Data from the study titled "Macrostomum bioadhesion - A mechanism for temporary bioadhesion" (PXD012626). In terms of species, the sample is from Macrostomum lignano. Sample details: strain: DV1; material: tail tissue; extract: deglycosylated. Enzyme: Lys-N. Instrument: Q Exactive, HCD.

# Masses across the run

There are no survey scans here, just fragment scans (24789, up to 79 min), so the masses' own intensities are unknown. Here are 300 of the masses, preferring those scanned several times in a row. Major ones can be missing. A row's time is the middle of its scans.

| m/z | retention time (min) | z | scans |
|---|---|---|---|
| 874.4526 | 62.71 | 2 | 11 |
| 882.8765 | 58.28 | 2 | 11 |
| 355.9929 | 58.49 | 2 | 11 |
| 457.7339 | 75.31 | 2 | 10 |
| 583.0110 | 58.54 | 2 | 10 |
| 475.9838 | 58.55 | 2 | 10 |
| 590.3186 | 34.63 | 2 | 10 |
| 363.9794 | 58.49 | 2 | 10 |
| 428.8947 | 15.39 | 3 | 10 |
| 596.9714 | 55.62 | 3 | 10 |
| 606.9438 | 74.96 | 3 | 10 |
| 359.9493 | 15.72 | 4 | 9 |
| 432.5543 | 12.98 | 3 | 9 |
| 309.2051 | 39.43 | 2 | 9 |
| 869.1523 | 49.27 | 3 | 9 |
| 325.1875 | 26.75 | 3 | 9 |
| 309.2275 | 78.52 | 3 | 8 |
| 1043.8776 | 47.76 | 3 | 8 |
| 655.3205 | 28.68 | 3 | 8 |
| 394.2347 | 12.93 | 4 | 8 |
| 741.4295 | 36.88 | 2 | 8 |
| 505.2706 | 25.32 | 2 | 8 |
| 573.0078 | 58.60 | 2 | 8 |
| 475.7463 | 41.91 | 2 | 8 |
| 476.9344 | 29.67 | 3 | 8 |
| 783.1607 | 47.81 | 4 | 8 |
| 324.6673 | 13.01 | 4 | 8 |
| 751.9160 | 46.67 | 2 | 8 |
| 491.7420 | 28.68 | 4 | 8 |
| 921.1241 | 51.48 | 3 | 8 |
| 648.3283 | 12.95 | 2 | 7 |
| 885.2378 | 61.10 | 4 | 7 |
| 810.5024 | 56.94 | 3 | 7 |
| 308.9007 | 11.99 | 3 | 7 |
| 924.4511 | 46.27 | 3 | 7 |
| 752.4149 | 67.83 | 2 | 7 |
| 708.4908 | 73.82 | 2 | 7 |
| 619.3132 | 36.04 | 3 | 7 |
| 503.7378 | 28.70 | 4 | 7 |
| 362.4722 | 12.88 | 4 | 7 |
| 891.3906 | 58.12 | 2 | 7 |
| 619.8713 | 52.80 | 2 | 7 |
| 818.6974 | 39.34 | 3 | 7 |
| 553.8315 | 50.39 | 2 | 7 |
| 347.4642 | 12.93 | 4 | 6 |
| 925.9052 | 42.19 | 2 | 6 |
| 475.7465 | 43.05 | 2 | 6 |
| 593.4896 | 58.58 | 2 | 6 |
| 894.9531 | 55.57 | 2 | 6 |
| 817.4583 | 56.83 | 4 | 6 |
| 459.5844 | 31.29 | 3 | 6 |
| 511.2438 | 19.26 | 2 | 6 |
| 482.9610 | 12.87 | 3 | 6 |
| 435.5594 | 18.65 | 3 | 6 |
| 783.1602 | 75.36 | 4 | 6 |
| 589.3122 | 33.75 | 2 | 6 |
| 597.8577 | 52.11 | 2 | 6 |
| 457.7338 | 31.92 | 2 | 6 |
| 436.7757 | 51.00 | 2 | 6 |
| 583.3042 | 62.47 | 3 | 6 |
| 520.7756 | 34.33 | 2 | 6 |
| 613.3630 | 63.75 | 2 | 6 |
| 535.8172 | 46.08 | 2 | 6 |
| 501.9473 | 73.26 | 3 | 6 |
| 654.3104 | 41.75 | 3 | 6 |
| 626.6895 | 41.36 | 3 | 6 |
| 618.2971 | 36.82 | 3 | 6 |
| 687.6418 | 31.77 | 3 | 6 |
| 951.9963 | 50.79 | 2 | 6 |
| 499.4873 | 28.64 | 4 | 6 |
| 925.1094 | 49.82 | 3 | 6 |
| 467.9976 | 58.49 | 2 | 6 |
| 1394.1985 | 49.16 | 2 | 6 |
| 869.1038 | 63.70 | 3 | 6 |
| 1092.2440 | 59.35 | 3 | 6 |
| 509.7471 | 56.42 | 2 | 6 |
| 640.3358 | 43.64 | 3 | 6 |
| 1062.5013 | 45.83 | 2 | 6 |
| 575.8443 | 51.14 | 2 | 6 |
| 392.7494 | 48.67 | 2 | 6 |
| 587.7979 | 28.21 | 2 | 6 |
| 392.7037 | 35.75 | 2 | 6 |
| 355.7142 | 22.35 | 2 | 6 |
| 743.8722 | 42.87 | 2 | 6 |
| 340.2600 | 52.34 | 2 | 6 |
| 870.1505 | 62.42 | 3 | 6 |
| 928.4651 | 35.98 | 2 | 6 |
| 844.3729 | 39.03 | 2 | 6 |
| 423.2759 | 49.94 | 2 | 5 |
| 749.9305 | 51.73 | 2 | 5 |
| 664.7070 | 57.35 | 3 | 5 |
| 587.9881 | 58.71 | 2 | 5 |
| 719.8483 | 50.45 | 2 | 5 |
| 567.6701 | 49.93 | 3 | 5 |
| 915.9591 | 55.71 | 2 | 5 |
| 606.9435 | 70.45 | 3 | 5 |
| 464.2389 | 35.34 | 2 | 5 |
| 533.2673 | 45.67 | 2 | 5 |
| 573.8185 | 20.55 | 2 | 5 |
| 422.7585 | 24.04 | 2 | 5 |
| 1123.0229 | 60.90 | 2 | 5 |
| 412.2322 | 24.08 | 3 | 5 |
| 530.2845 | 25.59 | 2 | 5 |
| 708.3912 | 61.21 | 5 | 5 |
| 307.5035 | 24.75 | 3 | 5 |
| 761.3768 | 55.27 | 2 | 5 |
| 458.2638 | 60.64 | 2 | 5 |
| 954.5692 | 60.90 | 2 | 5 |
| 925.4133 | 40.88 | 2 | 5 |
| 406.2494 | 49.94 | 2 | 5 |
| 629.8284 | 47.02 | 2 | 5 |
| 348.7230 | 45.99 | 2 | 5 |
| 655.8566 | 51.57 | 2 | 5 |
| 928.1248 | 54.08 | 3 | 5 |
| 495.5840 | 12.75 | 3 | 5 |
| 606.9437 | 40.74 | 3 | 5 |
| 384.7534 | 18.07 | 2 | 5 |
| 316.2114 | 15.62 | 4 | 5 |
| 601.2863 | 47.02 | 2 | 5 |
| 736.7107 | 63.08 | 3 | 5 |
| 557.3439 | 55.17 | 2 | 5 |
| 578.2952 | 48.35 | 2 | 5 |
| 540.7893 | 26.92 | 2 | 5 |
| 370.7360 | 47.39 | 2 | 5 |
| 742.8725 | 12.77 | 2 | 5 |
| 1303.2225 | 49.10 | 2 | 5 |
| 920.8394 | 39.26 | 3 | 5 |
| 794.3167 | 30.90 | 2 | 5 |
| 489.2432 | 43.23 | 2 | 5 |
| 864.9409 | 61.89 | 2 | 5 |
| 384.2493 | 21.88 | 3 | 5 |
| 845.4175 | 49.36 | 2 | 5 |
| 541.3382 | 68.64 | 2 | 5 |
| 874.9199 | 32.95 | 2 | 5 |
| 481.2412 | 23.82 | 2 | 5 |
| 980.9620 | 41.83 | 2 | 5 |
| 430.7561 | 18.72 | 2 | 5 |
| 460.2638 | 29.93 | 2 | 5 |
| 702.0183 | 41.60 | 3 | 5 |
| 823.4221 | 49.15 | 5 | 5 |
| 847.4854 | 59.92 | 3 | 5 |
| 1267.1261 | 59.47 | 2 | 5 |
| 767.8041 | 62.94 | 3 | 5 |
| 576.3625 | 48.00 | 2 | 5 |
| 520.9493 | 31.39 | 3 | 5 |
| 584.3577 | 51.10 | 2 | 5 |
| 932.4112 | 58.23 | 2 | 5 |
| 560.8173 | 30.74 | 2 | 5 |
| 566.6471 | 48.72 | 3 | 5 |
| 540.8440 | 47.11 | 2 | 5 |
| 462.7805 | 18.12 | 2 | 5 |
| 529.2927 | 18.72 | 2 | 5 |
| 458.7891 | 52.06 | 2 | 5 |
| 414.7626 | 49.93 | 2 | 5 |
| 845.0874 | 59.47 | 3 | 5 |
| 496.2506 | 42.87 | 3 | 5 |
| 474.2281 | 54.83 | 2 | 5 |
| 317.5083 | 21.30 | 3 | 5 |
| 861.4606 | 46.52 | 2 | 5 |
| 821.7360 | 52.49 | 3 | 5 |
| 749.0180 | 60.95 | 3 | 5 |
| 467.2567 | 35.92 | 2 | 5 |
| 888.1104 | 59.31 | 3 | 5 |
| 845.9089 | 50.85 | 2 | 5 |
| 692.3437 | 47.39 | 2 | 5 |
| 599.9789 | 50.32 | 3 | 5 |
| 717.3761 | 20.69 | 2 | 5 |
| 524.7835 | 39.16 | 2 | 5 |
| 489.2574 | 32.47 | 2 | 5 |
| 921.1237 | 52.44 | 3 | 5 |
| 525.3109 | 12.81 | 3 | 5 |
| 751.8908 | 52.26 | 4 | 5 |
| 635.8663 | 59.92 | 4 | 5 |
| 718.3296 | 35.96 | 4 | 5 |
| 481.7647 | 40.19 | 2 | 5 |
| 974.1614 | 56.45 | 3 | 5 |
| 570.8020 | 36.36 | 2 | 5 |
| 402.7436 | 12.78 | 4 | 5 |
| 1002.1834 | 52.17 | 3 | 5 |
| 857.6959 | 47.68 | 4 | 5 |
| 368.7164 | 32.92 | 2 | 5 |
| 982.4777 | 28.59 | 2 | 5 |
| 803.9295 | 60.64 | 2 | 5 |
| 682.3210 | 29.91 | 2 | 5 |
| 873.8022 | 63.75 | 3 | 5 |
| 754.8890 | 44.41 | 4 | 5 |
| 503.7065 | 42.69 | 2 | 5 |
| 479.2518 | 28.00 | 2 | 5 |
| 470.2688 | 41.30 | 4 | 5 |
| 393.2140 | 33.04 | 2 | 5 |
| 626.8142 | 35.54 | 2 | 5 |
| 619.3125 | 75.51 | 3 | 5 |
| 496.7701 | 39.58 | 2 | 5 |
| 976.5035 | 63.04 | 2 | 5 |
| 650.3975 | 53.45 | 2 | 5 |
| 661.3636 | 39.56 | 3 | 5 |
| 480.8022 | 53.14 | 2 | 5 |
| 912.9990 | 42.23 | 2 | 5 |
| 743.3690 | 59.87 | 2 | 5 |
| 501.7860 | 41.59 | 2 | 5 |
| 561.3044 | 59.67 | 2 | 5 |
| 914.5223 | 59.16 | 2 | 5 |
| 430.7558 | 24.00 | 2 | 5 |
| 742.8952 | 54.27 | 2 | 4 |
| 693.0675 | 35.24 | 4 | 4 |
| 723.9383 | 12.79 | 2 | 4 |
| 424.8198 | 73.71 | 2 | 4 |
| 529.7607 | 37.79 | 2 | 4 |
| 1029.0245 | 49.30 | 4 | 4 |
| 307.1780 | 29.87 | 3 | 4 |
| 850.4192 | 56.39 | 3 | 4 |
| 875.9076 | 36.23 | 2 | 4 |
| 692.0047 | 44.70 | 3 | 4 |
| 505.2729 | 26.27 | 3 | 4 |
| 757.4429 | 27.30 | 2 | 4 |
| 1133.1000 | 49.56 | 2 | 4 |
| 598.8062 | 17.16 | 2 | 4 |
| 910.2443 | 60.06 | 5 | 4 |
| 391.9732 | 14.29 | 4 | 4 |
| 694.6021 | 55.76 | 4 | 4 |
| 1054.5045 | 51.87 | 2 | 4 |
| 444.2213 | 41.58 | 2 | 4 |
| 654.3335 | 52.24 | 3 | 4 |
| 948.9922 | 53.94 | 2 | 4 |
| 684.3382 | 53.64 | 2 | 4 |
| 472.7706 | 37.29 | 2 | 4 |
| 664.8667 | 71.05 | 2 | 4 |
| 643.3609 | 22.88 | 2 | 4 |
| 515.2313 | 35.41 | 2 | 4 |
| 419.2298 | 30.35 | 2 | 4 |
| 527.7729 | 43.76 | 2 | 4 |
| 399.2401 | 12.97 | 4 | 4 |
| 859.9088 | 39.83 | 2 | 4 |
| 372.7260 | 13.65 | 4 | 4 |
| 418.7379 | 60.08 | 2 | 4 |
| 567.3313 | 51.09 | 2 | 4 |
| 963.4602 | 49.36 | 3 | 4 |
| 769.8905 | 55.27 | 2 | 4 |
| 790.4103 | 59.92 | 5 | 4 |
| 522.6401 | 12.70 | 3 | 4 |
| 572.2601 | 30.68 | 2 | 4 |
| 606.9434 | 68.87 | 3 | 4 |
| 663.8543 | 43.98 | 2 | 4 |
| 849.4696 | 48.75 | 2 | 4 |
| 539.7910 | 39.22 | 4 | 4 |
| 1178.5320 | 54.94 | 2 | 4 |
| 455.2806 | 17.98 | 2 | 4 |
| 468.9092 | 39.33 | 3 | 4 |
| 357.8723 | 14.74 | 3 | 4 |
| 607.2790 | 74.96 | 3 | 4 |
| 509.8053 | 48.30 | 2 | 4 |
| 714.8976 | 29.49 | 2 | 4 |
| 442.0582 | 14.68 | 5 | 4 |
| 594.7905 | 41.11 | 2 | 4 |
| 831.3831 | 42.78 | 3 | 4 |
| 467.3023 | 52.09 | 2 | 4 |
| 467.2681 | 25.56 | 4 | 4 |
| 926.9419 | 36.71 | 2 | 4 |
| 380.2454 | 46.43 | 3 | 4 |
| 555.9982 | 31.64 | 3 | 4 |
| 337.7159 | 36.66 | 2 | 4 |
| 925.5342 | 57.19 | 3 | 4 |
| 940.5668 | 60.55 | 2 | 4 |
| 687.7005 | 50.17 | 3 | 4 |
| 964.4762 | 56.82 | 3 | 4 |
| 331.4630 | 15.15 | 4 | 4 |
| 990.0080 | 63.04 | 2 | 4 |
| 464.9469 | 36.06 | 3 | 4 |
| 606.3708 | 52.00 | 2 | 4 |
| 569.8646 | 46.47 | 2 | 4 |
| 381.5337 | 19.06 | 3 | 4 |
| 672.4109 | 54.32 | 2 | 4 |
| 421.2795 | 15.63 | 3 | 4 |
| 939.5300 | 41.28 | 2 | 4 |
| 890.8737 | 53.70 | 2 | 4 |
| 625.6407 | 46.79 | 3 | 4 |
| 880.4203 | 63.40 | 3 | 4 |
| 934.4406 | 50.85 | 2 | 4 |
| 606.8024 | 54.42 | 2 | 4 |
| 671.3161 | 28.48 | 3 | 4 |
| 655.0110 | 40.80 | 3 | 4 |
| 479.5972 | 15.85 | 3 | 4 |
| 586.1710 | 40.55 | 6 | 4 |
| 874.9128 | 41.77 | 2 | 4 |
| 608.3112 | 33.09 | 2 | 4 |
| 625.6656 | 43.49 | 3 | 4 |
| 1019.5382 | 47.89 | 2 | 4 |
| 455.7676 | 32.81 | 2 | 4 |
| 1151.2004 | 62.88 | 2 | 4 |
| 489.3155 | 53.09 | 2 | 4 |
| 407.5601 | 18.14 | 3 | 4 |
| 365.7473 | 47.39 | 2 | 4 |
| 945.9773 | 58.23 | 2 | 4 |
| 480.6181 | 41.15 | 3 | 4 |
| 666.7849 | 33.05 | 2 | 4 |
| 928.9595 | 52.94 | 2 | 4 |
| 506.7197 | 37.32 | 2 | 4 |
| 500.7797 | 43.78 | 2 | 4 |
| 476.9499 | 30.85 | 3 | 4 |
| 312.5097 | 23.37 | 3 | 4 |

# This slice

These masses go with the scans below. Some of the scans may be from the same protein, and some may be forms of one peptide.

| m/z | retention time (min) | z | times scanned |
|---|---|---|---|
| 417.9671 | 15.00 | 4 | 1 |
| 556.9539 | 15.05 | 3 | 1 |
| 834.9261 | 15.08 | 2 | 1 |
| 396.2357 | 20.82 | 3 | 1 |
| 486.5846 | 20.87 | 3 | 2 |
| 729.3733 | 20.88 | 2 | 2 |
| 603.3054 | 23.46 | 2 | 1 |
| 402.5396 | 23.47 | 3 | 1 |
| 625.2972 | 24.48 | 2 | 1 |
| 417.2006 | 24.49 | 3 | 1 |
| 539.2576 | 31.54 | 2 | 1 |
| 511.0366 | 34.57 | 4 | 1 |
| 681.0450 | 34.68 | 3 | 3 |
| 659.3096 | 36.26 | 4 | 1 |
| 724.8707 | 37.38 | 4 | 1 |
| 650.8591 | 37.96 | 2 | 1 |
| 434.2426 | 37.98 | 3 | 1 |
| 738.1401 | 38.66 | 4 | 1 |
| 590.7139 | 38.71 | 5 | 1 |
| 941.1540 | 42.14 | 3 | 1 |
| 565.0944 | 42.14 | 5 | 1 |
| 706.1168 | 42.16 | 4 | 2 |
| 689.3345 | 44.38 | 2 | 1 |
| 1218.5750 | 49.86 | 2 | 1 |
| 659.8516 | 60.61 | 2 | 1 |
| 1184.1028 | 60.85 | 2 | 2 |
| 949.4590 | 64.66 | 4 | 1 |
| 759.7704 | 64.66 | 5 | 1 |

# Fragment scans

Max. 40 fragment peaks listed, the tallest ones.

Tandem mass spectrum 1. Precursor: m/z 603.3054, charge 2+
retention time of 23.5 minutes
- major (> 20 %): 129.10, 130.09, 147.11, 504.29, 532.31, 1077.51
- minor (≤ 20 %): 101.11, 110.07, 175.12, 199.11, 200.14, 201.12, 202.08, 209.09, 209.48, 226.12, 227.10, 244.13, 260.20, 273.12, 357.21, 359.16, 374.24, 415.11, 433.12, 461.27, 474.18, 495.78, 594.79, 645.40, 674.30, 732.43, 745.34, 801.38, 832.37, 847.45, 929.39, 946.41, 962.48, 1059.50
Assignment: KDDDSIASNLK (0.99)
Protein: Dynein light chain (A0A1I8FXY0)
Annotated peaks: {"101.11": "a1", "129.10": "y1-18", "130.09": "y1-17", "147.11": "y1", "201.12": "internal SI", "202.08": "internal SN", "226.12": "b2-18", "227.10": "b2-17", "244.13": "b2", "260.20": "y2", "273.12": "internal ASN", "357.21": "y3-17", "359.16": "b3", "374.24": "y3", "433.12": "internal DDDS", "461.27": "y4", "474.18": "b4", "532.31": "y5", "594.79": "parent-17^2", "645.40": "y6", "674.30": "b6", "732.43": "y7", "745.34": "b7", "832.37": "b8", "847.45": "y8", "929.39": "b9-17", "946.41": "b9", "962.48": "y9", "1059.50": "b10", "1077.51": "y10"}

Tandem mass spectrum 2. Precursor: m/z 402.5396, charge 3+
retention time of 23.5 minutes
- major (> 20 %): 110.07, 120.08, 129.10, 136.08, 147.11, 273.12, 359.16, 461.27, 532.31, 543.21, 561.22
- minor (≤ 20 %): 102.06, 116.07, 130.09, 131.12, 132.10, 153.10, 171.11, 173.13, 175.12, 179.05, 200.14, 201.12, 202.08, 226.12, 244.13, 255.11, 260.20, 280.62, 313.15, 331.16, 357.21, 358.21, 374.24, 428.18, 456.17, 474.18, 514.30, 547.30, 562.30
The same neutral mass as scan 1, in a different charge state and at about the same time. The peaks in common include scan 1's b2, b3, b4, y1, y2, y3, y4 and y5.
Assignment: KDDDSIASNLK (0.99)
Protein: Dynein light chain (A0A1I8FXY0)
Annotated peaks: {"129.10": "y1-18", "130.09": "y1-17", "147.11": "y1", "173.13": "internal SI-28", "201.12": "internal SI", "202.08": "internal SN", "226.12": "b2-18", "244.13": "b2", "255.11": "internal ASN-18", "260.20": "y2", "273.12": "internal ASN", "331.16": "a3", "357.21": "y3-17", "359.16": "b3", "374.24": "y3", "456.17": "b4-18", "461.27": "y4", "474.18": "b4", "514.30": "y5-18", "532.31": "y5", "543.21": "b5-18", "561.22": "b5"}

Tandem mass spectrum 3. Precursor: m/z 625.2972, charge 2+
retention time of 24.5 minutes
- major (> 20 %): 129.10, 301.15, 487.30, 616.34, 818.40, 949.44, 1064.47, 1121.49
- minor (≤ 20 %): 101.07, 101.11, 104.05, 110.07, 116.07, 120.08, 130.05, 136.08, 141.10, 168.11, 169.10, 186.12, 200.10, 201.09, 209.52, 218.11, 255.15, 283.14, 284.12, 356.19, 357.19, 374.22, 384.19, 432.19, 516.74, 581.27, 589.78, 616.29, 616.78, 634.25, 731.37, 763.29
Assignment: KGDMSDELRQA (0.99)
Protein: Dynein light chain (A0A1I8FXY0)
Annotated peaks: {"101.07": "imm Q", "101.11": "a1", "104.05": "imm M", "168.11": "b2-18", "169.10": "b2-17", "186.12": "b2", "200.10": "y2-18", "201.09": "y2-17", "218.11": "y2", "283.14": "b3-18", "284.12": "b3-17", "301.15": "b3", "357.19": "y3-17", "374.22": "y3", "432.19": "b4", "487.30": "y4", "516.74": "b9^2", "616.29": "parent-18^2", "616.34": "y5", "616.78": "parent-17^2", "634.25": "b6", "731.37": "y6", "763.29": "b7", "818.40": "y7", "949.44": "y8", "1064.47": "y9", "1121.49": "y10"}

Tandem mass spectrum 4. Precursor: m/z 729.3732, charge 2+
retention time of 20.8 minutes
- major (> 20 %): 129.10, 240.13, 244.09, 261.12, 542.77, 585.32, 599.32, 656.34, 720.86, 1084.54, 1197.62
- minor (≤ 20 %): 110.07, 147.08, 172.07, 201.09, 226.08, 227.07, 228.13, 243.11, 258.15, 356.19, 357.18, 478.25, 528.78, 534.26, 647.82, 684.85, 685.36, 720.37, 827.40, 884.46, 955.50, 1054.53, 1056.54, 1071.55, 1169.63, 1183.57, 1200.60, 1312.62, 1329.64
Assignment: KEEAARAQAELNGA (0.99)
Protein: Uncharacterized protein (BOX15_Mlig032047g1, A0A267GWA8)
Annotated peaks: {"147.08": "y2", "172.07": "internal NG", "201.09": "internal EA", "228.13": "internal LN", "240.13": "b2-18", "243.11": "y3-18", "244.09": "y3-17", "258.15": "b2", "261.12": "y3", "356.19": "y4-18", "357.18": "y4-17", "478.25": "b9^2", "534.26": "b10-17^2", "542.77": "b10^2", "599.32": "b11^2", "647.82": "b12-17^2", "656.34": "b12^2", "684.85": "b13^2", "685.36": "b13^2+i", "720.37": "parent-18^2", "720.86": "parent-17^2", "884.46": "b8", "955.50": "b9", "1054.53": "y11-17", "1056.54": "a10", "1071.55": "y11", "1084.54": "b10", "1169.63": "a11", "1183.57": "y12-17", "1197.62": "b11", "1200.60": "y12", "1312.62": "y13-17", "1329.64": "y13"}

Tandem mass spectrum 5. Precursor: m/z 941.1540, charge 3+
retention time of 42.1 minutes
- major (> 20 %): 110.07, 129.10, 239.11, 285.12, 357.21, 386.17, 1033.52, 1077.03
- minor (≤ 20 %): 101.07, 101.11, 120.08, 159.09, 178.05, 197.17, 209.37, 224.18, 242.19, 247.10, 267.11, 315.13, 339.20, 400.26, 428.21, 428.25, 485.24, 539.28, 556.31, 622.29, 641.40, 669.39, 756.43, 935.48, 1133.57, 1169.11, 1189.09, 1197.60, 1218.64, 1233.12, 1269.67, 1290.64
Assignment: KLDAQLSPTWQVTVGRNFASHVTHE (0.90)
Protein: Dynein light chain (A0A1I8FXY0)
Annotated peaks: {"101.07": "imm Q", "101.11": "a1", "110.07": "imm H", "120.08": "imm F", "159.09": "imm W", "224.18": "b2-18", "239.11": "internal TH", "242.19": "b2", "267.11": "y2-18", "285.12": "y2", "315.13": "internal DAQ", "339.20": "b3-18", "357.21": "b3", "386.17": "y3", "400.26": "a4", "428.21": "internal LDAQ", "428.25": "b4", "485.24": "y4", "539.28": "b5-17", "556.31": "b5", "622.29": "y5", "641.40": "a6", "669.39": "b6", "756.43": "b7", "935.48": "parent-17^3", "1033.52": "y18^2", "1077.03": "y19^2", "1133.57": "y20^2", "1169.11": "b21^2", "1189.09": "y21-17^2", "1197.60": "y21^2", "1218.64": "b22^2", "1233.12": "y22^2", "1290.64": "y23^2"}

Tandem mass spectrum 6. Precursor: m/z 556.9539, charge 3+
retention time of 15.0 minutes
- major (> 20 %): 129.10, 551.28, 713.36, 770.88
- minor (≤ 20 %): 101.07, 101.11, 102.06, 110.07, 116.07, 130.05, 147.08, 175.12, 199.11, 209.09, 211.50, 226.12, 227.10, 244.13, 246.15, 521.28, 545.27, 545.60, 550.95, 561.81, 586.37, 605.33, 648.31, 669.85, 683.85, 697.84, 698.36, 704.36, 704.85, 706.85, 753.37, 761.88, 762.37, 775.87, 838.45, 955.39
Assignment: KDSESAGRHDRIAVQ (0.99)
Protein: Uncharacterized protein (BOX15_Mlig000833g2, A0A267GX35)
Annotated peaks: {"101.07": "imm Q", "101.11": "a1", "102.06": "imm E", "110.07": "imm H", "130.05": "y1-17", "147.08": "y1", "226.12": "b2-18", "227.10": "b2-17", "244.13": "b2", "246.15": "y2", "550.95": "parent-18^3", "551.28": "parent-17^3", "561.81": "y10^2", "586.37": "y5", "605.33": "y11^2", "669.85": "y12^2", "704.36": "y13-18^2", "704.85": "y13-17^2", "713.36": "y13^2", "762.37": "y14-17^2", "770.88": "y14^2", "838.45": "y7"}

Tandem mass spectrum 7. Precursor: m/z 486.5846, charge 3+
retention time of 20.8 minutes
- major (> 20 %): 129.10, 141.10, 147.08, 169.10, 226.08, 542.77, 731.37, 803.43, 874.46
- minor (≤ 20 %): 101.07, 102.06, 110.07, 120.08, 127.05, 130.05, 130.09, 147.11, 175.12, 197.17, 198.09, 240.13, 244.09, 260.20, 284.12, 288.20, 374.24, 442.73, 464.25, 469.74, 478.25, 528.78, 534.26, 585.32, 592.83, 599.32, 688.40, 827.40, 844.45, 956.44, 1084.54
The same neutral mass as scan 4, at another charge and at about the same time. The peaks in common include that scan's b9^2, b10, b10^2, b11^2 and y2.
Assignment: KEEAARAQAELNGA (0.90)
Protein: Uncharacterized protein (BOX15_Mlig032047g1, A0A267GWA8)
Annotated peaks: {"101.07": "imm Q", "102.06": "imm E", "147.08": "y2", "240.13": "b2-18", "244.09": "y3-17", "442.73": "b8^2", "469.74": "b9-17^2", "478.25": "b9^2", "534.26": "b10-17^2", "542.77": "b10^2", "599.32": "b11^2", "1084.54": "b10"}

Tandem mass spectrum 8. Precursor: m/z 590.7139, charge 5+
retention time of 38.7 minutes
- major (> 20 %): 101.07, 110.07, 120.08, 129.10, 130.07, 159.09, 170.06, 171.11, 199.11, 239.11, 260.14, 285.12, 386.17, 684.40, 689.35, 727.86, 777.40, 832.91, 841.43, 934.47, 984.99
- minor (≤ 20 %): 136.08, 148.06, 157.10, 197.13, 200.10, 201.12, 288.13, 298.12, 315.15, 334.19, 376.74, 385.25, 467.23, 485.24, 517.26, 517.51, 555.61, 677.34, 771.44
Against scan 5, this peptide measures about 128.09 Da heavier. The peaks in common include that scan's y2, y3 and y4. Shifted by that mass: scan 5's b5 to 684.40 (b6 here).
Assignment: KKLDAQLSPTWQVTVGRNFASHVTHE (0.99)
Protein: Dynein light chain (A0A1I8FXY0)
Annotated peaks: {"101.07": "imm Q", "110.07": "imm H", "120.08": "imm F", "129.10": "b2^2", "148.06": "y1", "157.10": "internal VG", "159.09": "imm W", "171.11": "internal PT-28", "199.11": "internal PT", "200.10": "internal AQ", "201.12": "internal LS", "239.11": "internal TH", "260.14": "internal TW-28", "285.12": "y2", "288.13": "internal TW", "315.15": "internal WQ", "334.19": "b6-17^2", "386.17": "y3", "485.24": "y4", "677.34": "y12^2", "684.40": "b6", "689.35": "y18^3", "727.86": "y13^2", "777.40": "y14^2", "832.91": "y15-17^2", "841.43": "y15^2", "934.47": "y16^2", "984.99": "y17^2"}

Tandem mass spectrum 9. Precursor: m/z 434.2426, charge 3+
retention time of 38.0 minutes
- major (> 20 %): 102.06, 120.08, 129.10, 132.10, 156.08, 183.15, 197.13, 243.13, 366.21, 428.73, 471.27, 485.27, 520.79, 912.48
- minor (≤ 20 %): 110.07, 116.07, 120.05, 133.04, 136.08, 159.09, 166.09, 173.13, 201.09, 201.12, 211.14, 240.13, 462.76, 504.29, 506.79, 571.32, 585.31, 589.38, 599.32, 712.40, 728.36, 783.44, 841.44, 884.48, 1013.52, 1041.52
Assignment: KEAIERELAEL (0.99)
Protein: Uncharacterized protein (BOX15_Mlig032047g1, A0A267GWA8)
Annotated peaks: {"102.06": "imm E", "132.10": "y1", "240.13": "b2-18", "243.13": "y2-18", "428.73": "b7^2", "485.27": "b8^2", "520.79": "b9^2", "585.31": "b10^2", "712.40": "y6-18", "841.44": "y7-18"}

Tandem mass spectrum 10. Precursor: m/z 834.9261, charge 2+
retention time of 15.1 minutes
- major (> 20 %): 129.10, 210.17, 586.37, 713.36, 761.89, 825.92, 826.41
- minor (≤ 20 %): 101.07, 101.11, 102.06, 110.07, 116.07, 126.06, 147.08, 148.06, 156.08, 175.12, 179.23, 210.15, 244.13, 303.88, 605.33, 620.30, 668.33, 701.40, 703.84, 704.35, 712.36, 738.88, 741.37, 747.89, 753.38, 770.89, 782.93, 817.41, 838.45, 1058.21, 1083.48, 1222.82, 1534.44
The same neutral mass as scan 6, in a different charge state and at about the same time. Recurring here: scan 6's b2, y1, y5, y7, y11^2 and y13^2.
Assignment: KDSESAGRHDRIAVQ (0.99)
Protein: Uncharacterized protein (BOX15_Mlig000833g2, A0A267GX35)
Annotated peaks: {"101.07": "imm Q", "101.11": "a1", "102.06": "imm E", "110.07": "imm H", "147.08": "y1", "244.13": "b2", "586.37": "y5", "605.33": "y11^2", "620.30": "b11^2", "668.33": "b12-17^2", "701.40": "y6", "703.84": "b13-17^2", "704.35": "y13-18^2", "712.36": "b13^2", "713.36": "y13^2", "753.38": "b14-17^2", "761.89": "b14^2", "825.92": "parent-18^2", "826.41": "parent-17^2", "838.45": "y7", "1083.48": "b10"}

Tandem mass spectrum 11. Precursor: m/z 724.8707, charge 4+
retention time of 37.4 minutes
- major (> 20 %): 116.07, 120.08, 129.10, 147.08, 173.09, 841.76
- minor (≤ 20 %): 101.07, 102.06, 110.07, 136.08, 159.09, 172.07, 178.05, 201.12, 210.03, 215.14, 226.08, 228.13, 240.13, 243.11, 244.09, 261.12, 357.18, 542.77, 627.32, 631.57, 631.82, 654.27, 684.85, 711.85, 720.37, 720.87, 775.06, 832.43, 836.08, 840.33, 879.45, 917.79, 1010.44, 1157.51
Against scan 4, the neutral mass is about 1438.72 Da heavier. Shared peaks include scan 4's b10^2, b13^2, y2 and y3.
Assignment: KEEAARAQAELNGAKEEAARAQAELNGA (0.90)
Protein: Uncharacterized protein (BOX15_Mlig032047g1, A0A267GWA8)
Annotated peaks: {"101.07": "imm Q", "102.06": "imm E", "147.08": "y2", "240.13": "b2-18", "243.11": "y3-18", "244.09": "y3-17", "261.12": "y3", "357.18": "y4-17", "542.77": "b10^2", "684.85": "b13^2", "711.85": "b14-17^2", "720.37": "b14^2", "720.87": "b14^2+i", "775.06": "b22^3", "841.76": "b24^3", "879.45": "b25^3"}

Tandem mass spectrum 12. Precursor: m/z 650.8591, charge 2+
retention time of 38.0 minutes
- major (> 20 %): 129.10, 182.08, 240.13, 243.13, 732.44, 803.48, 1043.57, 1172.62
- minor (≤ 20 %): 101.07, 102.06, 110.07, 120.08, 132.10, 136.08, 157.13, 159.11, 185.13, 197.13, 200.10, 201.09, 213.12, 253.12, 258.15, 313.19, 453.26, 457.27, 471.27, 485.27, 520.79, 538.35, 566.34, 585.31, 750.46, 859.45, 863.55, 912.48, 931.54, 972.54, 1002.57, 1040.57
The same neutral mass as scan 9, at another charge and at about the same time. Shared peaks include that scan's b8^2, b9^2, b10^2 and y1.
Assignment: KEAIERELAEL (0.99)
Protein: Uncharacterized protein (BOX15_Mlig032047g1, A0A267GWA8)
Annotated peaks: {"102.06": "imm E", "132.10": "y1", "240.13": "b2-18", "243.13": "y2-18", "258.15": "b2", "485.27": "b8^2", "520.79": "b9^2", "585.31": "b10^2", "859.45": "y7", "972.54": "y8", "1040.57": "b9", "1043.57": "y9", "1172.62": "y10"}

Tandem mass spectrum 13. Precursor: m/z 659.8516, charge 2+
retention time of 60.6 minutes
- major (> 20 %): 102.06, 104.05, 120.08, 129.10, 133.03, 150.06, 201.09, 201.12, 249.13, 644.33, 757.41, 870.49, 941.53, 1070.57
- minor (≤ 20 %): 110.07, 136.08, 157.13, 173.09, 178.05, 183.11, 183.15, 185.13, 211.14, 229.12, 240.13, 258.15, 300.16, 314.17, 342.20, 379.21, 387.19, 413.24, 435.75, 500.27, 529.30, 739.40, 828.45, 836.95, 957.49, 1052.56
Assignment: KESALDILAEVM (0.99)
Protein: eIF3a PCI domain-containing protein (BOX15_Mlig030854g1, A0A267G873)
Annotated peaks: {"102.06": "imm E", "104.05": "imm M", "150.06": "y1", "157.13": "internal AL-28", "173.09": "internal AE-28", "185.13": "internal AL", "201.09": "internal AE", "201.12": "internal LD-28", "229.12": "internal LD", "240.13": "b2-18", "249.13": "y2", "258.15": "b2", "300.16": "internal ALD", "314.17": "internal LAE", "342.20": "internal LDI", "379.21": "b7^2", "387.19": "internal SALD", "413.24": "internal ALDI", "435.75": "b8^2", "529.30": "b5", "644.33": "b6", "739.40": "b7-18", "757.41": "b7", "870.49": "b8", "941.53": "b9", "1052.56": "b10-18", "1070.57": "b10"}

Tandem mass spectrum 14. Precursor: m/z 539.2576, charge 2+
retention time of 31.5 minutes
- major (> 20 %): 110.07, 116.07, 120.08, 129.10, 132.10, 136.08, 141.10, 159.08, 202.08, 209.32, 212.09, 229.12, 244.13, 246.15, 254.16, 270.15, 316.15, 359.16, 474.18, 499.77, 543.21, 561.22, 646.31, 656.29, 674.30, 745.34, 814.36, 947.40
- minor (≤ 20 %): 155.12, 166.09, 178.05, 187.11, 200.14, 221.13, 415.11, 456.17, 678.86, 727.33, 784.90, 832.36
Against scan 1, the neutral mass is about 128.10 Da lighter. Shared peaks include that scan's b2, b3, b4, b6, b7 and b8. Shifted by that mass: scan 1's y2 to 132.10 (y1 here), y3 to 246.15 (y2 here).
Assignment: KDDDSIASNL (0.99)
Protein: Dynein light chain (A0A1I8FXY0)
Annotated peaks: {"132.10": "y1", "159.08": "internal AS", "202.08": "internal SN", "229.12": "y2-17", "244.13": "b2", "246.15": "y2", "316.15": "y3-17", "359.16": "b3", "456.17": "b4-18", "474.18": "b4", "543.21": "b5-18", "561.22": "b5", "646.31": "a6", "656.29": "b6-18", "674.30": "b6", "727.33": "b7-18", "745.34": "b7", "814.36": "b8-18", "832.36": "b8"}

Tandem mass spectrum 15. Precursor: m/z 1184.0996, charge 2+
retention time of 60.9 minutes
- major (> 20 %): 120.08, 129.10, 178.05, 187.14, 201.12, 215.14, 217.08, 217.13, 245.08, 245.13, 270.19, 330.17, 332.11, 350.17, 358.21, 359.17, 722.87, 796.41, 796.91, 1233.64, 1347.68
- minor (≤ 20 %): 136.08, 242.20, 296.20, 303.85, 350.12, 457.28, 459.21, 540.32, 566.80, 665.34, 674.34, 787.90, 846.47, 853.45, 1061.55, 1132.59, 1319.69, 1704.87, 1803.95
Assignment: unassigned

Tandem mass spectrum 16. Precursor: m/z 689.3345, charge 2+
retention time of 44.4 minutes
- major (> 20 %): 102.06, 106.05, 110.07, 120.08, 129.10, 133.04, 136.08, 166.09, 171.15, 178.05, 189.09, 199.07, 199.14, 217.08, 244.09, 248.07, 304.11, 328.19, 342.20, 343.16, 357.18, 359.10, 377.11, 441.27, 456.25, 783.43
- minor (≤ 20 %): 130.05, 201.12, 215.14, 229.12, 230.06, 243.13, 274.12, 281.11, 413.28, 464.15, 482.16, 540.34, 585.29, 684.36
Assignment: VVEIVNEIC[+57.0215]SES (0.99)
Protein: Dynein light chain (A0A1I8FXY0)
Annotated peaks: {"102.06": "imm E", "106.05": "y1", "133.04": "imm C(cam)", "171.15": "a2", "199.14": "b2", "201.12": "internal VE-28", "215.14": "internal EI-28", "217.08": "y2-18", "229.12": "internal VE", "230.06": "internal C[+57.0215]S-18", "243.13": "internal EI", "244.09": "internal NE", "248.07": "internal C[+57.0215]S", "274.12": "internal IC[+57.0215]", "304.11": "y3-18", "328.19": "b3", "342.20": "internal VEI", "343.16": "internal VNE", "357.18": "internal NEI", "359.10": "internal C[+57.0215]SE-18", "377.11": "internal C[+57.0215]SE", "413.28": "a4", "441.27": "b4", "456.25": "internal EIVN", "464.15": "y4-18", "482.16": "y4", "540.34": "b5", "783.43": "b7"}

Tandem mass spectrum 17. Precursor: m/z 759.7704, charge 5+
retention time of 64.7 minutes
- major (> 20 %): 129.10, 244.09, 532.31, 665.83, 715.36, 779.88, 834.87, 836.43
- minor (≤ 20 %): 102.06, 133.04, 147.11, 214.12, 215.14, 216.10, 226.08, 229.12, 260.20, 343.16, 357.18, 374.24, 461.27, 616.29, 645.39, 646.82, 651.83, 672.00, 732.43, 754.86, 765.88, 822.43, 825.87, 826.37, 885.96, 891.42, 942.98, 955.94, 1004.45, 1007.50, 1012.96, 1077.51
Compared with scan 2, the neutral mass is about 2589.22 Da heavier. The peaks in common include that scan's y1, y2, y3, y4 and y5.
Assignment: KGDMSDELRQAVVEIVNEIC[+57.0215]SESKDDDSIASNLK (0.99)
Protein: Dynein light chain (A0A1I8FXY0)
Annotated peaks: {"102.06": "imm E", "129.10": "y1-18", "133.04": "imm C(cam)", "147.11": "y1", "214.12": "internal VN", "216.10": "internal NE-28", "226.08": "internal NE-18", "229.12": "internal VE", "244.09": "internal NE", "260.20": "y2", "343.16": "internal VNE", "357.18": "internal NEI", "374.24": "y3", "461.27": "y4", "532.31": "y5", "616.29": "b11^2", "645.39": "y6", "646.82": "y12^2", "665.83": "b12^2", "672.00": "b18^3", "715.36": "b13^2", "732.43": "y7", "754.86": "y14^2", "779.88": "b14^2", "825.87": "y15-18^2", "826.37": "y15-17^2", "834.87": "y15^2", "836.43": "b15^2", "885.96": "b16^2", "891.42": "y16^2", "942.98": "b17^2", "955.94": "y17^2", "1004.45": "y18-17^2", "1007.50": "b18^2", "1012.96": "y18^2", "1077.51": "y10"}

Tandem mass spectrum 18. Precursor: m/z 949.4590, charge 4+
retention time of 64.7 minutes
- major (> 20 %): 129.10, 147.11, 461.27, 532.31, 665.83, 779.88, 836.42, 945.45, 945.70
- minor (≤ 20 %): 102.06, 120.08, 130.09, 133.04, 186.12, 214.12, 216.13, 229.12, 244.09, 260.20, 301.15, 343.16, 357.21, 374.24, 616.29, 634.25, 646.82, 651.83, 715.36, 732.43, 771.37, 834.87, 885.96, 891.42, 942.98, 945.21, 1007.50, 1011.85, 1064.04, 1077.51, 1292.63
Same neutral mass as scan 17, in a different charge state and at about the same time. Shared peaks include that scan's y3, y4, y5, y7, y10, y12^2, y15^2 and y16^2.
Assignment: KGDMSDELRQAVVEIVNEIC[+57.0215]SESKDDDSIASNLK (0.99)
Protein: Dynein light chain (A0A1I8FXY0)
Annotated peaks: {"102.06": "imm E", "129.10": "y1-18", "130.09": "y1-17", "133.04": "imm C(cam)", "147.11": "y1", "186.12": "b2", "214.12": "internal VN", "216.13": "internal SK", "229.12": "internal VE", "244.09": "internal NE", "260.20": "y2", "301.15": "b3", "343.16": "internal VNE", "357.21": "y3-17", "374.24": "y3", "461.27": "y4", "532.31": "y5", "616.29": "b11^2", "634.25": "b6", "646.82": "y12^2", "665.83": "b12^2", "715.36": "b13^2", "732.43": "y7", "771.37": "b14-17^2", "779.88": "b14^2", "834.87": "y15^2", "836.42": "b15^2", "885.96": "b16^2", "891.42": "y16^2", "942.98": "b17^2", "945.21": "parent-17^4", "945.45": "y9-17", "1007.50": "b18^2", "1064.04": "b19^2", "1077.51": "y10", "1292.63": "y12"}

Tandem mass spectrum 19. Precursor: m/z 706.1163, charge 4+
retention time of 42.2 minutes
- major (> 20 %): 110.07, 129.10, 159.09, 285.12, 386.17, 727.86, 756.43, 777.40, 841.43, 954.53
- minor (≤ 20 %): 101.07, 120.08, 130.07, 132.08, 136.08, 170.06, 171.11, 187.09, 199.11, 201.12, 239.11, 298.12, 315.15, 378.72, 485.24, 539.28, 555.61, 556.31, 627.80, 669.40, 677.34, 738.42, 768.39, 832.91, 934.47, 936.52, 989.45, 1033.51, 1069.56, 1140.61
The same neutral mass as scan 5, in a different charge state and at about the same time. The peaks in common include that scan's b5, b6, b7, y2, y3, y4 and y18^2.
Assignment: KLDAQLSPTWQVTVGRNFASHVTHE (0.99)
Protein: Dynein light chain (A0A1I8FXY0)
Annotated peaks: {"101.07": "imm Q", "110.07": "imm H", "120.08": "imm F", "159.09": "imm W", "171.11": "internal PT-28", "199.11": "internal PT", "201.12": "internal LS", "239.11": "internal TH", "285.12": "y2", "315.15": "internal WQ", "378.72": "b7^2", "386.17": "y3", "485.24": "y4", "539.28": "b5-17", "556.31": "b5", "627.80": "y11^2", "669.40": "b6", "677.34": "y12^2", "727.86": "y13^2", "738.42": "b7-18", "756.43": "b7", "768.39": "y14-18^2", "777.40": "y14^2", "832.91": "y15-17^2", "841.43": "y15^2", "934.47": "y16^2", "936.52": "b9-18", "954.53": "b9", "1033.51": "y18^2", "1140.61": "b10"}

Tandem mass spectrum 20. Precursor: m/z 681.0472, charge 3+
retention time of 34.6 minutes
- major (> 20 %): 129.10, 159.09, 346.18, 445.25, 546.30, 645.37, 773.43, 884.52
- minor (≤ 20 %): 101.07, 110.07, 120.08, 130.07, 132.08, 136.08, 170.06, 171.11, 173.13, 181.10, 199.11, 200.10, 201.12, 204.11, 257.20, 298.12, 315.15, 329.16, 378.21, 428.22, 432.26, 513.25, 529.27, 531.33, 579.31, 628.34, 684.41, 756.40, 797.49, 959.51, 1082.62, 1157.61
Assignment: KKLDAQLSPTWQVTVGRN (0.99)
Protein: Dynein light chain (A0A1I8FXY0)
Annotated peaks: {"101.07": "imm Q", "129.10": "b2^2", "159.09": "imm W", "171.11": "internal PT-28", "173.13": "internal LS-28", "181.10": "internal PT-18", "199.11": "internal PT", "200.10": "internal AQ", "201.12": "internal LS", "257.20": "b2", "315.15": "internal WQ", "329.16": "y3-17", "346.18": "y3", "378.21": "y7-18^2", "445.25": "y4", "513.25": "internal PTWQ", "529.27": "y5-17", "546.30": "y5", "579.31": "y10^2", "628.34": "y6-17", "645.37": "y6", "684.41": "b6", "756.40": "y7-17", "773.43": "y7", "797.49": "b7", "884.52": "b8", "959.51": "y8", "1082.62": "b10", "1157.61": "y10"}

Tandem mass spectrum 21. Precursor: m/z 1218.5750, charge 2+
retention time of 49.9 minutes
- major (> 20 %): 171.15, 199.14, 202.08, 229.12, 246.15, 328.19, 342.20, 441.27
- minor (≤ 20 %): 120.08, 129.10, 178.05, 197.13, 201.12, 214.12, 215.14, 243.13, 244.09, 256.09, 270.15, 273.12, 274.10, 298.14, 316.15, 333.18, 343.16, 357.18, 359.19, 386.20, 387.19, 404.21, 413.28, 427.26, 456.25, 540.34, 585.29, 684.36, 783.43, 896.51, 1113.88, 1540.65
Relative to scan 16, the neutral mass is about 1058.48 Da heavier. Recurring here: scan 16's b2, b3, b4, b5 and b7. Moved by the same mass: scan 16's y4 to 1540.65 (y14 here).
Assignment: VVEIVNEIC[+57.0215]SESKDDDSIASNL (0.90)
Protein: Dynein light chain (A0A1I8FXY0)
Annotated peaks: {"171.15": "a2", "199.14": "b2", "201.12": "internal SI", "202.08": "internal SN", "214.12": "internal VN", "215.14": "internal EI-28", "229.12": "y2-17", "243.13": "internal EI", "244.09": "internal NE", "246.15": "y2", "273.12": "internal ASN", "316.15": "y3-17", "328.19": "b3", "333.18": "y3", "342.20": "internal VEI", "343.16": "internal VNE", "357.18": "internal NEI", "359.19": "internal SIAS", "386.20": "y4-18", "387.19": "y4-17", "404.21": "y4", "413.28": "a4", "441.27": "b4", "456.25": "internal EIVN", "540.34": "b5", "783.43": "b7", "896.51": "b8", "1540.65": "y14"}

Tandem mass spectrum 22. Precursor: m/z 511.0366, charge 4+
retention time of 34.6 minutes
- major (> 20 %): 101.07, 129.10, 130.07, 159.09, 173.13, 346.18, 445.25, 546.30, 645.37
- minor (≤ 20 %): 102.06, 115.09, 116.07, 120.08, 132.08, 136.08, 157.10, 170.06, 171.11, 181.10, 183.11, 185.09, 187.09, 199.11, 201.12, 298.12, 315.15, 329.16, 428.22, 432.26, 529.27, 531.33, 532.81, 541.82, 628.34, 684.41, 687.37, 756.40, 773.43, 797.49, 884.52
Same neutral mass as scan 20, at another charge and at about the same time. Recurring here: scan 20's b6, b7, b8, y3, y4, y5, y6 and y7.
Assignment: KKLDAQLSPTWQVTVGRN (0.99)
Protein: Dynein light chain (A0A1I8FXY0)
Annotated peaks: {"101.07": "imm Q", "129.10": "b2^2", "157.10": "internal VG", "159.09": "imm W", "171.11": "internal PT-28", "173.13": "internal LS-28", "181.10": "internal PT-18", "183.11": "internal LS-18", "185.09": "internal SP", "199.11": "internal PT", "201.12": "internal LS", "315.15": "internal WQ", "329.16": "y3-17", "346.18": "y3", "428.22": "y4-17", "445.25": "y4", "529.27": "y5-17", "532.81": "b10-18^2", "541.82": "b10^2", "546.30": "y5", "628.34": "y6-17", "645.37": "y6", "684.41": "b6", "756.40": "y7-17", "773.43": "y7", "797.49": "b7", "884.52": "b8"}

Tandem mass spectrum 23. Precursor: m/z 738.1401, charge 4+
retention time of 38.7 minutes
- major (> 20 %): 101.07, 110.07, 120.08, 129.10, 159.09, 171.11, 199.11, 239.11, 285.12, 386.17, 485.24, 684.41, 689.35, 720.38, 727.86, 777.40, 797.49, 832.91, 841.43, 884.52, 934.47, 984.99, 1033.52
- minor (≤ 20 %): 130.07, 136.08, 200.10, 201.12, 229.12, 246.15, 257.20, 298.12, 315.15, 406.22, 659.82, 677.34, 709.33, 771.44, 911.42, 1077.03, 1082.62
The same neutral mass as scan 8, at another charge and at about the same time. The peaks in common include scan 8's y4, y12^2, y13^2, y14^2, y15^2, y16^2, y17^2 and y18^3.
Assignment: KKLDAQLSPTWQVTVGRNFASHVTHE (0.99)
Protein: Dynein light chain (A0A1I8FXY0)
Annotated peaks: {"101.07": "imm Q", "110.07": "imm H", "120.08": "imm F", "129.10": "b2^2", "159.09": "imm W", "171.11": "internal PT-28", "199.11": "internal PT", "200.10": "internal AQ", "201.12": "internal LS", "229.12": "internal LD", "239.11": "internal TH", "257.20": "b2", "285.12": "y2", "315.15": "internal WQ", "386.17": "y3", "485.24": "y4", "677.34": "y12^2", "684.41": "b6", "689.35": "y18^3", "709.33": "y6", "727.86": "y13^2", "777.40": "y14^2", "797.49": "b7", "832.91": "y15-17^2", "841.43": "y15^2", "884.52": "b8", "934.47": "y16^2", "984.99": "y17^2", "1033.52": "y18^2", "1077.03": "y19^2", "1082.62": "b10"}

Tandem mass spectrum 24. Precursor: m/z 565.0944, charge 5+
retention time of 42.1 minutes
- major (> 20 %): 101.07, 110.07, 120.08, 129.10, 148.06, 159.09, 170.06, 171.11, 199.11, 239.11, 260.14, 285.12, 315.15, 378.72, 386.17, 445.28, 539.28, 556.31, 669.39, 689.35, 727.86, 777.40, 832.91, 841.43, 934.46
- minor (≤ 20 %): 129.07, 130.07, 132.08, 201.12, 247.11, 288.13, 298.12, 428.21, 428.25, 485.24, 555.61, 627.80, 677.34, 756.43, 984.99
The same neutral mass as scan 19, in a different charge state and at about the same time. Recurring here: that scan's y3, y4, y11^2, y12^2, y13^2, y14^2, y15^2 and y16^2.
Assignment: KLDAQLSPTWQVTVGRNFASHVTHE (0.99)
Protein: Dynein light chain (A0A1I8FXY0)
Annotated peaks: {"101.07": "imm Q", "110.07": "imm H", "120.08": "imm F", "148.06": "y1", "159.09": "imm W", "171.11": "internal PT-28", "199.11": "internal PT", "201.12": "internal LS", "239.11": "internal TH", "260.14": "internal TW-28", "285.12": "y2", "288.13": "internal TW", "315.15": "internal WQ", "378.72": "b7^2", "386.17": "y3", "428.21": "internal LDAQ", "428.25": "b4", "485.24": "y4", "539.28": "b5-17", "556.31": "b5", "627.80": "y11^2", "669.39": "b6", "677.34": "y12^2", "689.35": "y18^3", "727.86": "y13^2", "756.43": "b7", "777.40": "y14^2", "832.91": "y15-17^2", "841.43": "y15^2", "934.46": "y16^2", "984.99": "y17^2"}

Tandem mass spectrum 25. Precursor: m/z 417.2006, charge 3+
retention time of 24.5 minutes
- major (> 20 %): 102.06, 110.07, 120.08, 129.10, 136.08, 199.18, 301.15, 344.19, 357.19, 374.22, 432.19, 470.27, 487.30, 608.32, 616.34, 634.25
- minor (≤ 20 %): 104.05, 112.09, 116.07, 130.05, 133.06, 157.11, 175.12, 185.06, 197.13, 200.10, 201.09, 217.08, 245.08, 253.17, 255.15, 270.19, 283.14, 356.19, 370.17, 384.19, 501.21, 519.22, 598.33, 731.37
The same neutral mass as scan 3, in a different charge state and at about the same time. Recurring here: that scan's b3, b4, b6, y3, y4, y5 and y6.
Assignment: KGDMSDELRQA (0.99)
Protein: Dynein light chain (A0A1I8FXY0)
Annotated peaks: {"102.06": "imm E", "104.05": "imm M", "112.09": "imm R-17", "200.10": "y2-18", "201.09": "y2-17", "217.08": "internal DE-28", "245.08": "internal DE", "270.19": "internal LR", "283.14": "b3-18", "301.15": "b3", "357.19": "y3-17", "374.22": "y3", "432.19": "b4", "470.27": "y4-17", "487.30": "y4", "501.21": "b5-18", "519.22": "b5", "598.33": "y5-18", "616.34": "y5", "634.25": "b6", "731.37": "y6"}

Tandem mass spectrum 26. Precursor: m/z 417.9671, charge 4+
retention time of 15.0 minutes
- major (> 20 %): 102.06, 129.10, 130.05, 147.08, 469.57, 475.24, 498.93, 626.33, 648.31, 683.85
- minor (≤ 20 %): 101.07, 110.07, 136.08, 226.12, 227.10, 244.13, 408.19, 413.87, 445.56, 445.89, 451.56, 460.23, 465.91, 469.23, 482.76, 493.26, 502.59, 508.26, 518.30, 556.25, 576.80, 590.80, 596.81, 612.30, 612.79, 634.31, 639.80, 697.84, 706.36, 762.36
Assignment: KDSESAGRHDRIAVQ (0.90)
Protein: Uncharacterized protein (BOX15_Mlig000833g2, A0A267GX35)
Annotated peaks: {"101.07": "imm Q", "102.06": "imm E", "110.07": "imm H", "130.05": "y1-17", "147.08": "y1", "226.12": "b2-18", "227.10": "b2-17", "244.13": "b2", "413.87": "b11^3", "451.56": "b12^3", "475.24": "b13^3", "508.26": "b14^3", "596.81": "y11-17^2", "762.36": "y14-17^2"}

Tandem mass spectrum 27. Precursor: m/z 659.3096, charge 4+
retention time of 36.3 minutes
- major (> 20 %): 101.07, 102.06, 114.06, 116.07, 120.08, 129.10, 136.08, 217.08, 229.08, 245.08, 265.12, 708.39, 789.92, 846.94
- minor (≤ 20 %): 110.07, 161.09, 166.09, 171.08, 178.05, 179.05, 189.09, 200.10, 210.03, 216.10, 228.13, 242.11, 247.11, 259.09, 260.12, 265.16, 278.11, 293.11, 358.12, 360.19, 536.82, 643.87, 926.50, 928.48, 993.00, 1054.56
Assignment: [+42.0106]-ADEYEEYNYEVDRLGGKGGKGRS (0.90)
Protein: Uncharacterized protein (BOX15_Mlig000833g2, A0A267GX35)
Annotated peaks: {"102.06": "imm E", "114.06": "b1", "136.08": "imm Y", "228.13": "internal LGG", "229.08": "b2", "358.12": "b3", "536.82": "y11^2", "643.87": "y13^2", "708.39": "y14^2", "789.92": "y15^2", "846.94": "y16^2", "928.48": "y17^2", "993.00": "y18^2"}

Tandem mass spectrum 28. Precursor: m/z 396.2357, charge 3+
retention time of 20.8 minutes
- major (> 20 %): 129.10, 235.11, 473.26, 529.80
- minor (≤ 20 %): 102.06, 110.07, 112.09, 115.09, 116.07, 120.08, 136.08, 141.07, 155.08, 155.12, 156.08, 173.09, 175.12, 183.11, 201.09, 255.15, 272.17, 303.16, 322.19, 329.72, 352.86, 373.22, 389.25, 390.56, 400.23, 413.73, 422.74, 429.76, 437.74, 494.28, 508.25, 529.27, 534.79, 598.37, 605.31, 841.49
Assignment: KAEAERLRTL (0.99)
Protein: eIF3a PCI domain-containing protein (BOX15_Mlig030854g1, A0A267G873)
Annotated peaks: {"102.06": "imm E", "112.09": "imm R-17", "183.11": "b2-17", "329.72": "y5^2", "389.25": "y3", "390.56": "parent-17^3", "429.76": "y7^2", "494.28": "y8^2", "529.80": "y9^2", "841.49": "y7-17"}

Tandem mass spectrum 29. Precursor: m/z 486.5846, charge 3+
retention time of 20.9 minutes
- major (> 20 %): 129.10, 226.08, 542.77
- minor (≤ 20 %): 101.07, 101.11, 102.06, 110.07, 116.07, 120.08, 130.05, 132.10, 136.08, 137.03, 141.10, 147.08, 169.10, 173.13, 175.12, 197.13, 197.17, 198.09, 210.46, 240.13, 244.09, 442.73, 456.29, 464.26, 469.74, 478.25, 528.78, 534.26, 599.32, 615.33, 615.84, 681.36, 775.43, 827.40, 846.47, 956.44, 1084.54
Same precursor as scan 7 and at about the same time. The peaks in common include that scan's b8^2, b9^2, b10, b10^2, b11^2 and y2.
Assignment: KEEAARAQAELNGA (0.90)
Protein: Uncharacterized protein (BOX15_Mlig032047g1, A0A267GWA8)
Annotated peaks: {"101.07": "imm Q", "101.11": "a1", "102.06": "imm E", "147.08": "y2", "240.13": "b2-18", "244.09": "y3-17", "442.73": "b8^2", "469.74": "b9-17^2", "478.25": "b9^2", "534.26": "b10-17^2", "542.77": "b10^2", "599.32": "b11^2", "1084.54": "b10"}

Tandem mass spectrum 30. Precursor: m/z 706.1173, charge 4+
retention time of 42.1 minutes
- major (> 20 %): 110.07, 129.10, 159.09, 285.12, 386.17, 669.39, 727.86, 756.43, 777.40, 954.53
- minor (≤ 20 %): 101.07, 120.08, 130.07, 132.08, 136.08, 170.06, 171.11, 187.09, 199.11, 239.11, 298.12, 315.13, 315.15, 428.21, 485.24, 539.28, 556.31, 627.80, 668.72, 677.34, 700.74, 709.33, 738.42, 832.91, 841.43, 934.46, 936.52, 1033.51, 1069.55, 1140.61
The same neutral mass as scan 5, in a different charge state and at about the same time. Shared peaks include that scan's b5, b6, b7, y2, y3, y4 and y18^2.
Assignment: KLDAQLSPTWQVTVGRNFASHVTHE (0.99)
Protein: Dynein light chain (A0A1I8FXY0)
Annotated peaks: {"101.07": "imm Q", "110.07": "imm H", "120.08": "imm F", "159.09": "imm W", "171.11": "internal PT-28", "199.11": "internal PT", "239.11": "internal TH", "285.12": "y2", "315.13": "internal DAQ", "315.15": "internal WQ", "386.17": "y3", "428.21": "internal LDAQ", "485.24": "y4", "539.28": "b5-17", "556.31": "b5", "627.80": "y11^2", "669.39": "b6", "677.34": "y12^2", "709.33": "y6", "727.86": "y13^2", "738.42": "b7-18", "756.43": "b7", "777.40": "y14^2", "832.91": "y15-17^2", "841.43": "y15^2", "934.46": "y16^2", "936.52": "b9-18", "954.53": "b9", "1033.51": "y18^2", "1140.61": "b10"}

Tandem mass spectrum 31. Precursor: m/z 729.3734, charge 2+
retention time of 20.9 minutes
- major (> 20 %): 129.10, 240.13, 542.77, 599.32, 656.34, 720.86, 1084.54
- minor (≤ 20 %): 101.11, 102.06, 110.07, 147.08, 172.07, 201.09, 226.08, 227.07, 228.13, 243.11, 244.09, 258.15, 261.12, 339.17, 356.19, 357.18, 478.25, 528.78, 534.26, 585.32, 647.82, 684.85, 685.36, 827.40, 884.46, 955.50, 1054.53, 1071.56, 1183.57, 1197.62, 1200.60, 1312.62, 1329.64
The same neutral mass as scan 7, in a different charge state and at about the same time. Recurring here: that scan's b9^2, b10, b10^2, b11^2 and y2.
Assignment: KEEAARAQAELNGA (0.99)
Protein: Uncharacterized protein (BOX15_Mlig032047g1, A0A267GWA8)
Annotated peaks: {"101.11": "a1", "102.06": "imm E", "147.08": "y2", "172.07": "internal NG", "201.09": "internal EA", "228.13": "internal LN", "240.13": "b2-18", "243.11": "y3-18", "244.09": "y3-17", "258.15": "b2", "261.12": "y3", "356.19": "y4-18", "357.18": "y4-17", "478.25": "b9^2", "534.26": "b10-17^2", "542.77": "b10^2", "599.32": "b11^2", "647.82": "b12-17^2", "656.34": "b12^2", "684.85": "b13^2", "685.36": "b13^2+i", "720.86": "parent-17^2", "884.46": "b8", "955.50": "b9", "1054.53": "y11-17", "1071.56": "y11", "1084.54": "b10", "1183.57": "y12-17", "1197.62": "b11", "1200.60": "y12", "1312.62": "y13-17", "1329.64": "y13"}

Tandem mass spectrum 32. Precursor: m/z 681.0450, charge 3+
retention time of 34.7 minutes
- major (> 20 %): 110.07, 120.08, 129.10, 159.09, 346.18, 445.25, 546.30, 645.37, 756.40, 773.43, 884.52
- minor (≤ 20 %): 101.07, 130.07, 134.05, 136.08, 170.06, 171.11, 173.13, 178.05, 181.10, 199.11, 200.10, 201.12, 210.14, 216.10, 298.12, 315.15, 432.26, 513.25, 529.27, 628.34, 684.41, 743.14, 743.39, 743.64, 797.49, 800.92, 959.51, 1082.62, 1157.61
The same neutral mass as scan 22, at another charge and at about the same time. Shared peaks include that scan's b6, b7, b8, y3, y4, y5, y6 and y7.
Assignment: KKLDAQLSPTWQVTVGRN (0.99)
Protein: Dynein light chain (A0A1I8FXY0)
Annotated peaks: {"101.07": "imm Q", "129.10": "b2^2", "159.09": "imm W", "171.11": "internal PT-28", "173.13": "internal LS-28", "181.10": "internal PT-18", "199.11": "internal PT", "200.10": "internal AQ", "201.12": "internal LS", "315.15": "internal WQ", "346.18": "y3", "445.25": "y4", "513.25": "internal PTWQ", "529.27": "y5-17", "546.30": "y5", "628.34": "y6-17", "645.37": "y6", "684.41": "b6", "756.40": "y7-17", "773.43": "y7", "797.49": "b7", "884.52": "b8", "959.51": "y8", "1082.62": "b10", "1157.61": "y10"}

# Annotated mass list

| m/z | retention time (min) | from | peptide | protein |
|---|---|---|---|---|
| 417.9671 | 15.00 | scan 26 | KDSESAGRHDRIAVQ | Uncharacterized protein (A0A267GX35) |
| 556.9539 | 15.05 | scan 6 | KDSESAGRHDRIAVQ | Uncharacterized protein (A0A267GX35) |
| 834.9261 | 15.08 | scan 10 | KDSESAGRHDRIAVQ | Uncharacterized protein (A0A267GX35) |
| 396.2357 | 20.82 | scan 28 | KAEAERLRTL | eIF3a PCI domain-containing protein (A0A267G873) |
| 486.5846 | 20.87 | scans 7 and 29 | KEEAARAQAELNGA | Uncharacterized protein (A0A267GWA8) |
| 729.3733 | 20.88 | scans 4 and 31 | KEEAARAQAELNGA | Uncharacterized protein (A0A267GWA8) |
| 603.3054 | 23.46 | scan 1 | KDDDSIASNLK | Dynein light chain (A0A1I8FXY0) |
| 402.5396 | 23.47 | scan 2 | KDDDSIASNLK | Dynein light chain (A0A1I8FXY0) |
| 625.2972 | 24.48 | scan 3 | KGDMSDELRQA | Dynein light chain (A0A1I8FXY0) |
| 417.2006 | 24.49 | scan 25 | KGDMSDELRQA | Dynein light chain (A0A1I8FXY0) |
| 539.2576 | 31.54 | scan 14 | KDDDSIASNL | Dynein light chain (A0A1I8FXY0) |
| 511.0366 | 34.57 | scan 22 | KKLDAQLSPTWQVTVGRN | Dynein light chain (A0A1I8FXY0) |
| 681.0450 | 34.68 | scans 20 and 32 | KKLDAQLSPTWQVTVGRN | Dynein light chain (A0A1I8FXY0) |
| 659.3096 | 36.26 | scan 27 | [+42.0106]-ADEYEEYNYEVDRLGGKGGKGRS | Uncharacterized protein (A0A267GX35) |
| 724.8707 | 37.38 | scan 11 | KEEAARAQAELNGAKEEAARAQAELNGA | Uncharacterized protein (A0A267GWA8) |
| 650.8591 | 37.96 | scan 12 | KEAIERELAEL | Uncharacterized protein (A0A267GWA8) |
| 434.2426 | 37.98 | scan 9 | KEAIERELAEL | Uncharacterized protein (A0A267GWA8) |
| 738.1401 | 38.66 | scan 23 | KKLDAQLSPTWQVTVGRNFASHVTHE | Dynein light chain (A0A1I8FXY0) |
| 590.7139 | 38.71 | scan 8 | KKLDAQLSPTWQVTVGRNFASHVTHE | Dynein light chain (A0A1I8FXY0) |
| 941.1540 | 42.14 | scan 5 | KLDAQLSPTWQVTVGRNFASHVTHE | Dynein light chain (A0A1I8FXY0) |
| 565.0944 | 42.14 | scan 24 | KLDAQLSPTWQVTVGRNFASHVTHE | Dynein light chain (A0A1I8FXY0) |
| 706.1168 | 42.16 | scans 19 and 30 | KLDAQLSPTWQVTVGRNFASHVTHE | Dynein light chain (A0A1I8FXY0) |
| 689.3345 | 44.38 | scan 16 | VVEIVNEIC[+57.0215]SES | Dynein light chain (A0A1I8FXY0) |
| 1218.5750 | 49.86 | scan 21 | VVEIVNEIC[+57.0215]SESKDDDSIASNL | Dynein light chain (A0A1I8FXY0) |
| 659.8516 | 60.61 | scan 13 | KESALDILAEVM | eIF3a PCI domain-containing protein (A0A267G873) |
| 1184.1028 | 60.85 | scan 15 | not assigned | - |
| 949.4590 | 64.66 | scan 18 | KGDMSDELRQAVVEIVNEIC[+57.0215]SESKDDDSIASNLK | Dynein light chain (A0A1I8FXY0) |
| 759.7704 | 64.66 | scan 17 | KGDMSDELRQAVVEIVNEIC[+57.0215]SESKDDDSIASNLK | Dynein light chain (A0A1I8FXY0) |

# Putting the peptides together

- Scans 1, 2, 3, 5, 8, 14, 16, 17, 18, 19, 20, 21, 22, 23, 24, 25, 30 and 32: 9 peptides of Dynein light chain (A0A1I8FXY0). These scans cover residues 76-135 of its 156 residues.
- Scans 4, 7, 9, 11, 12, 29 and 31: 3 peptides of Uncharacterized protein (BOX15_Mlig032047g1, A0A267GWA8). These scans cover residues 707-734 and 973-983 of its 1067 residues.
- Scans 6, 10, 26 and 27: 2 peptides of Uncharacterized protein (BOX15_Mlig000833g2, A0A267GX35). These scans cover residues 2-24 and 32-46 of its 93 residues.
- Scans 13 and 28: 2 peptides of eIF3a PCI domain-containing protein (BOX15_Mlig030854g1, A0A267G873). These scans cover residues 27-38 and 734-743 of its 1167 residues.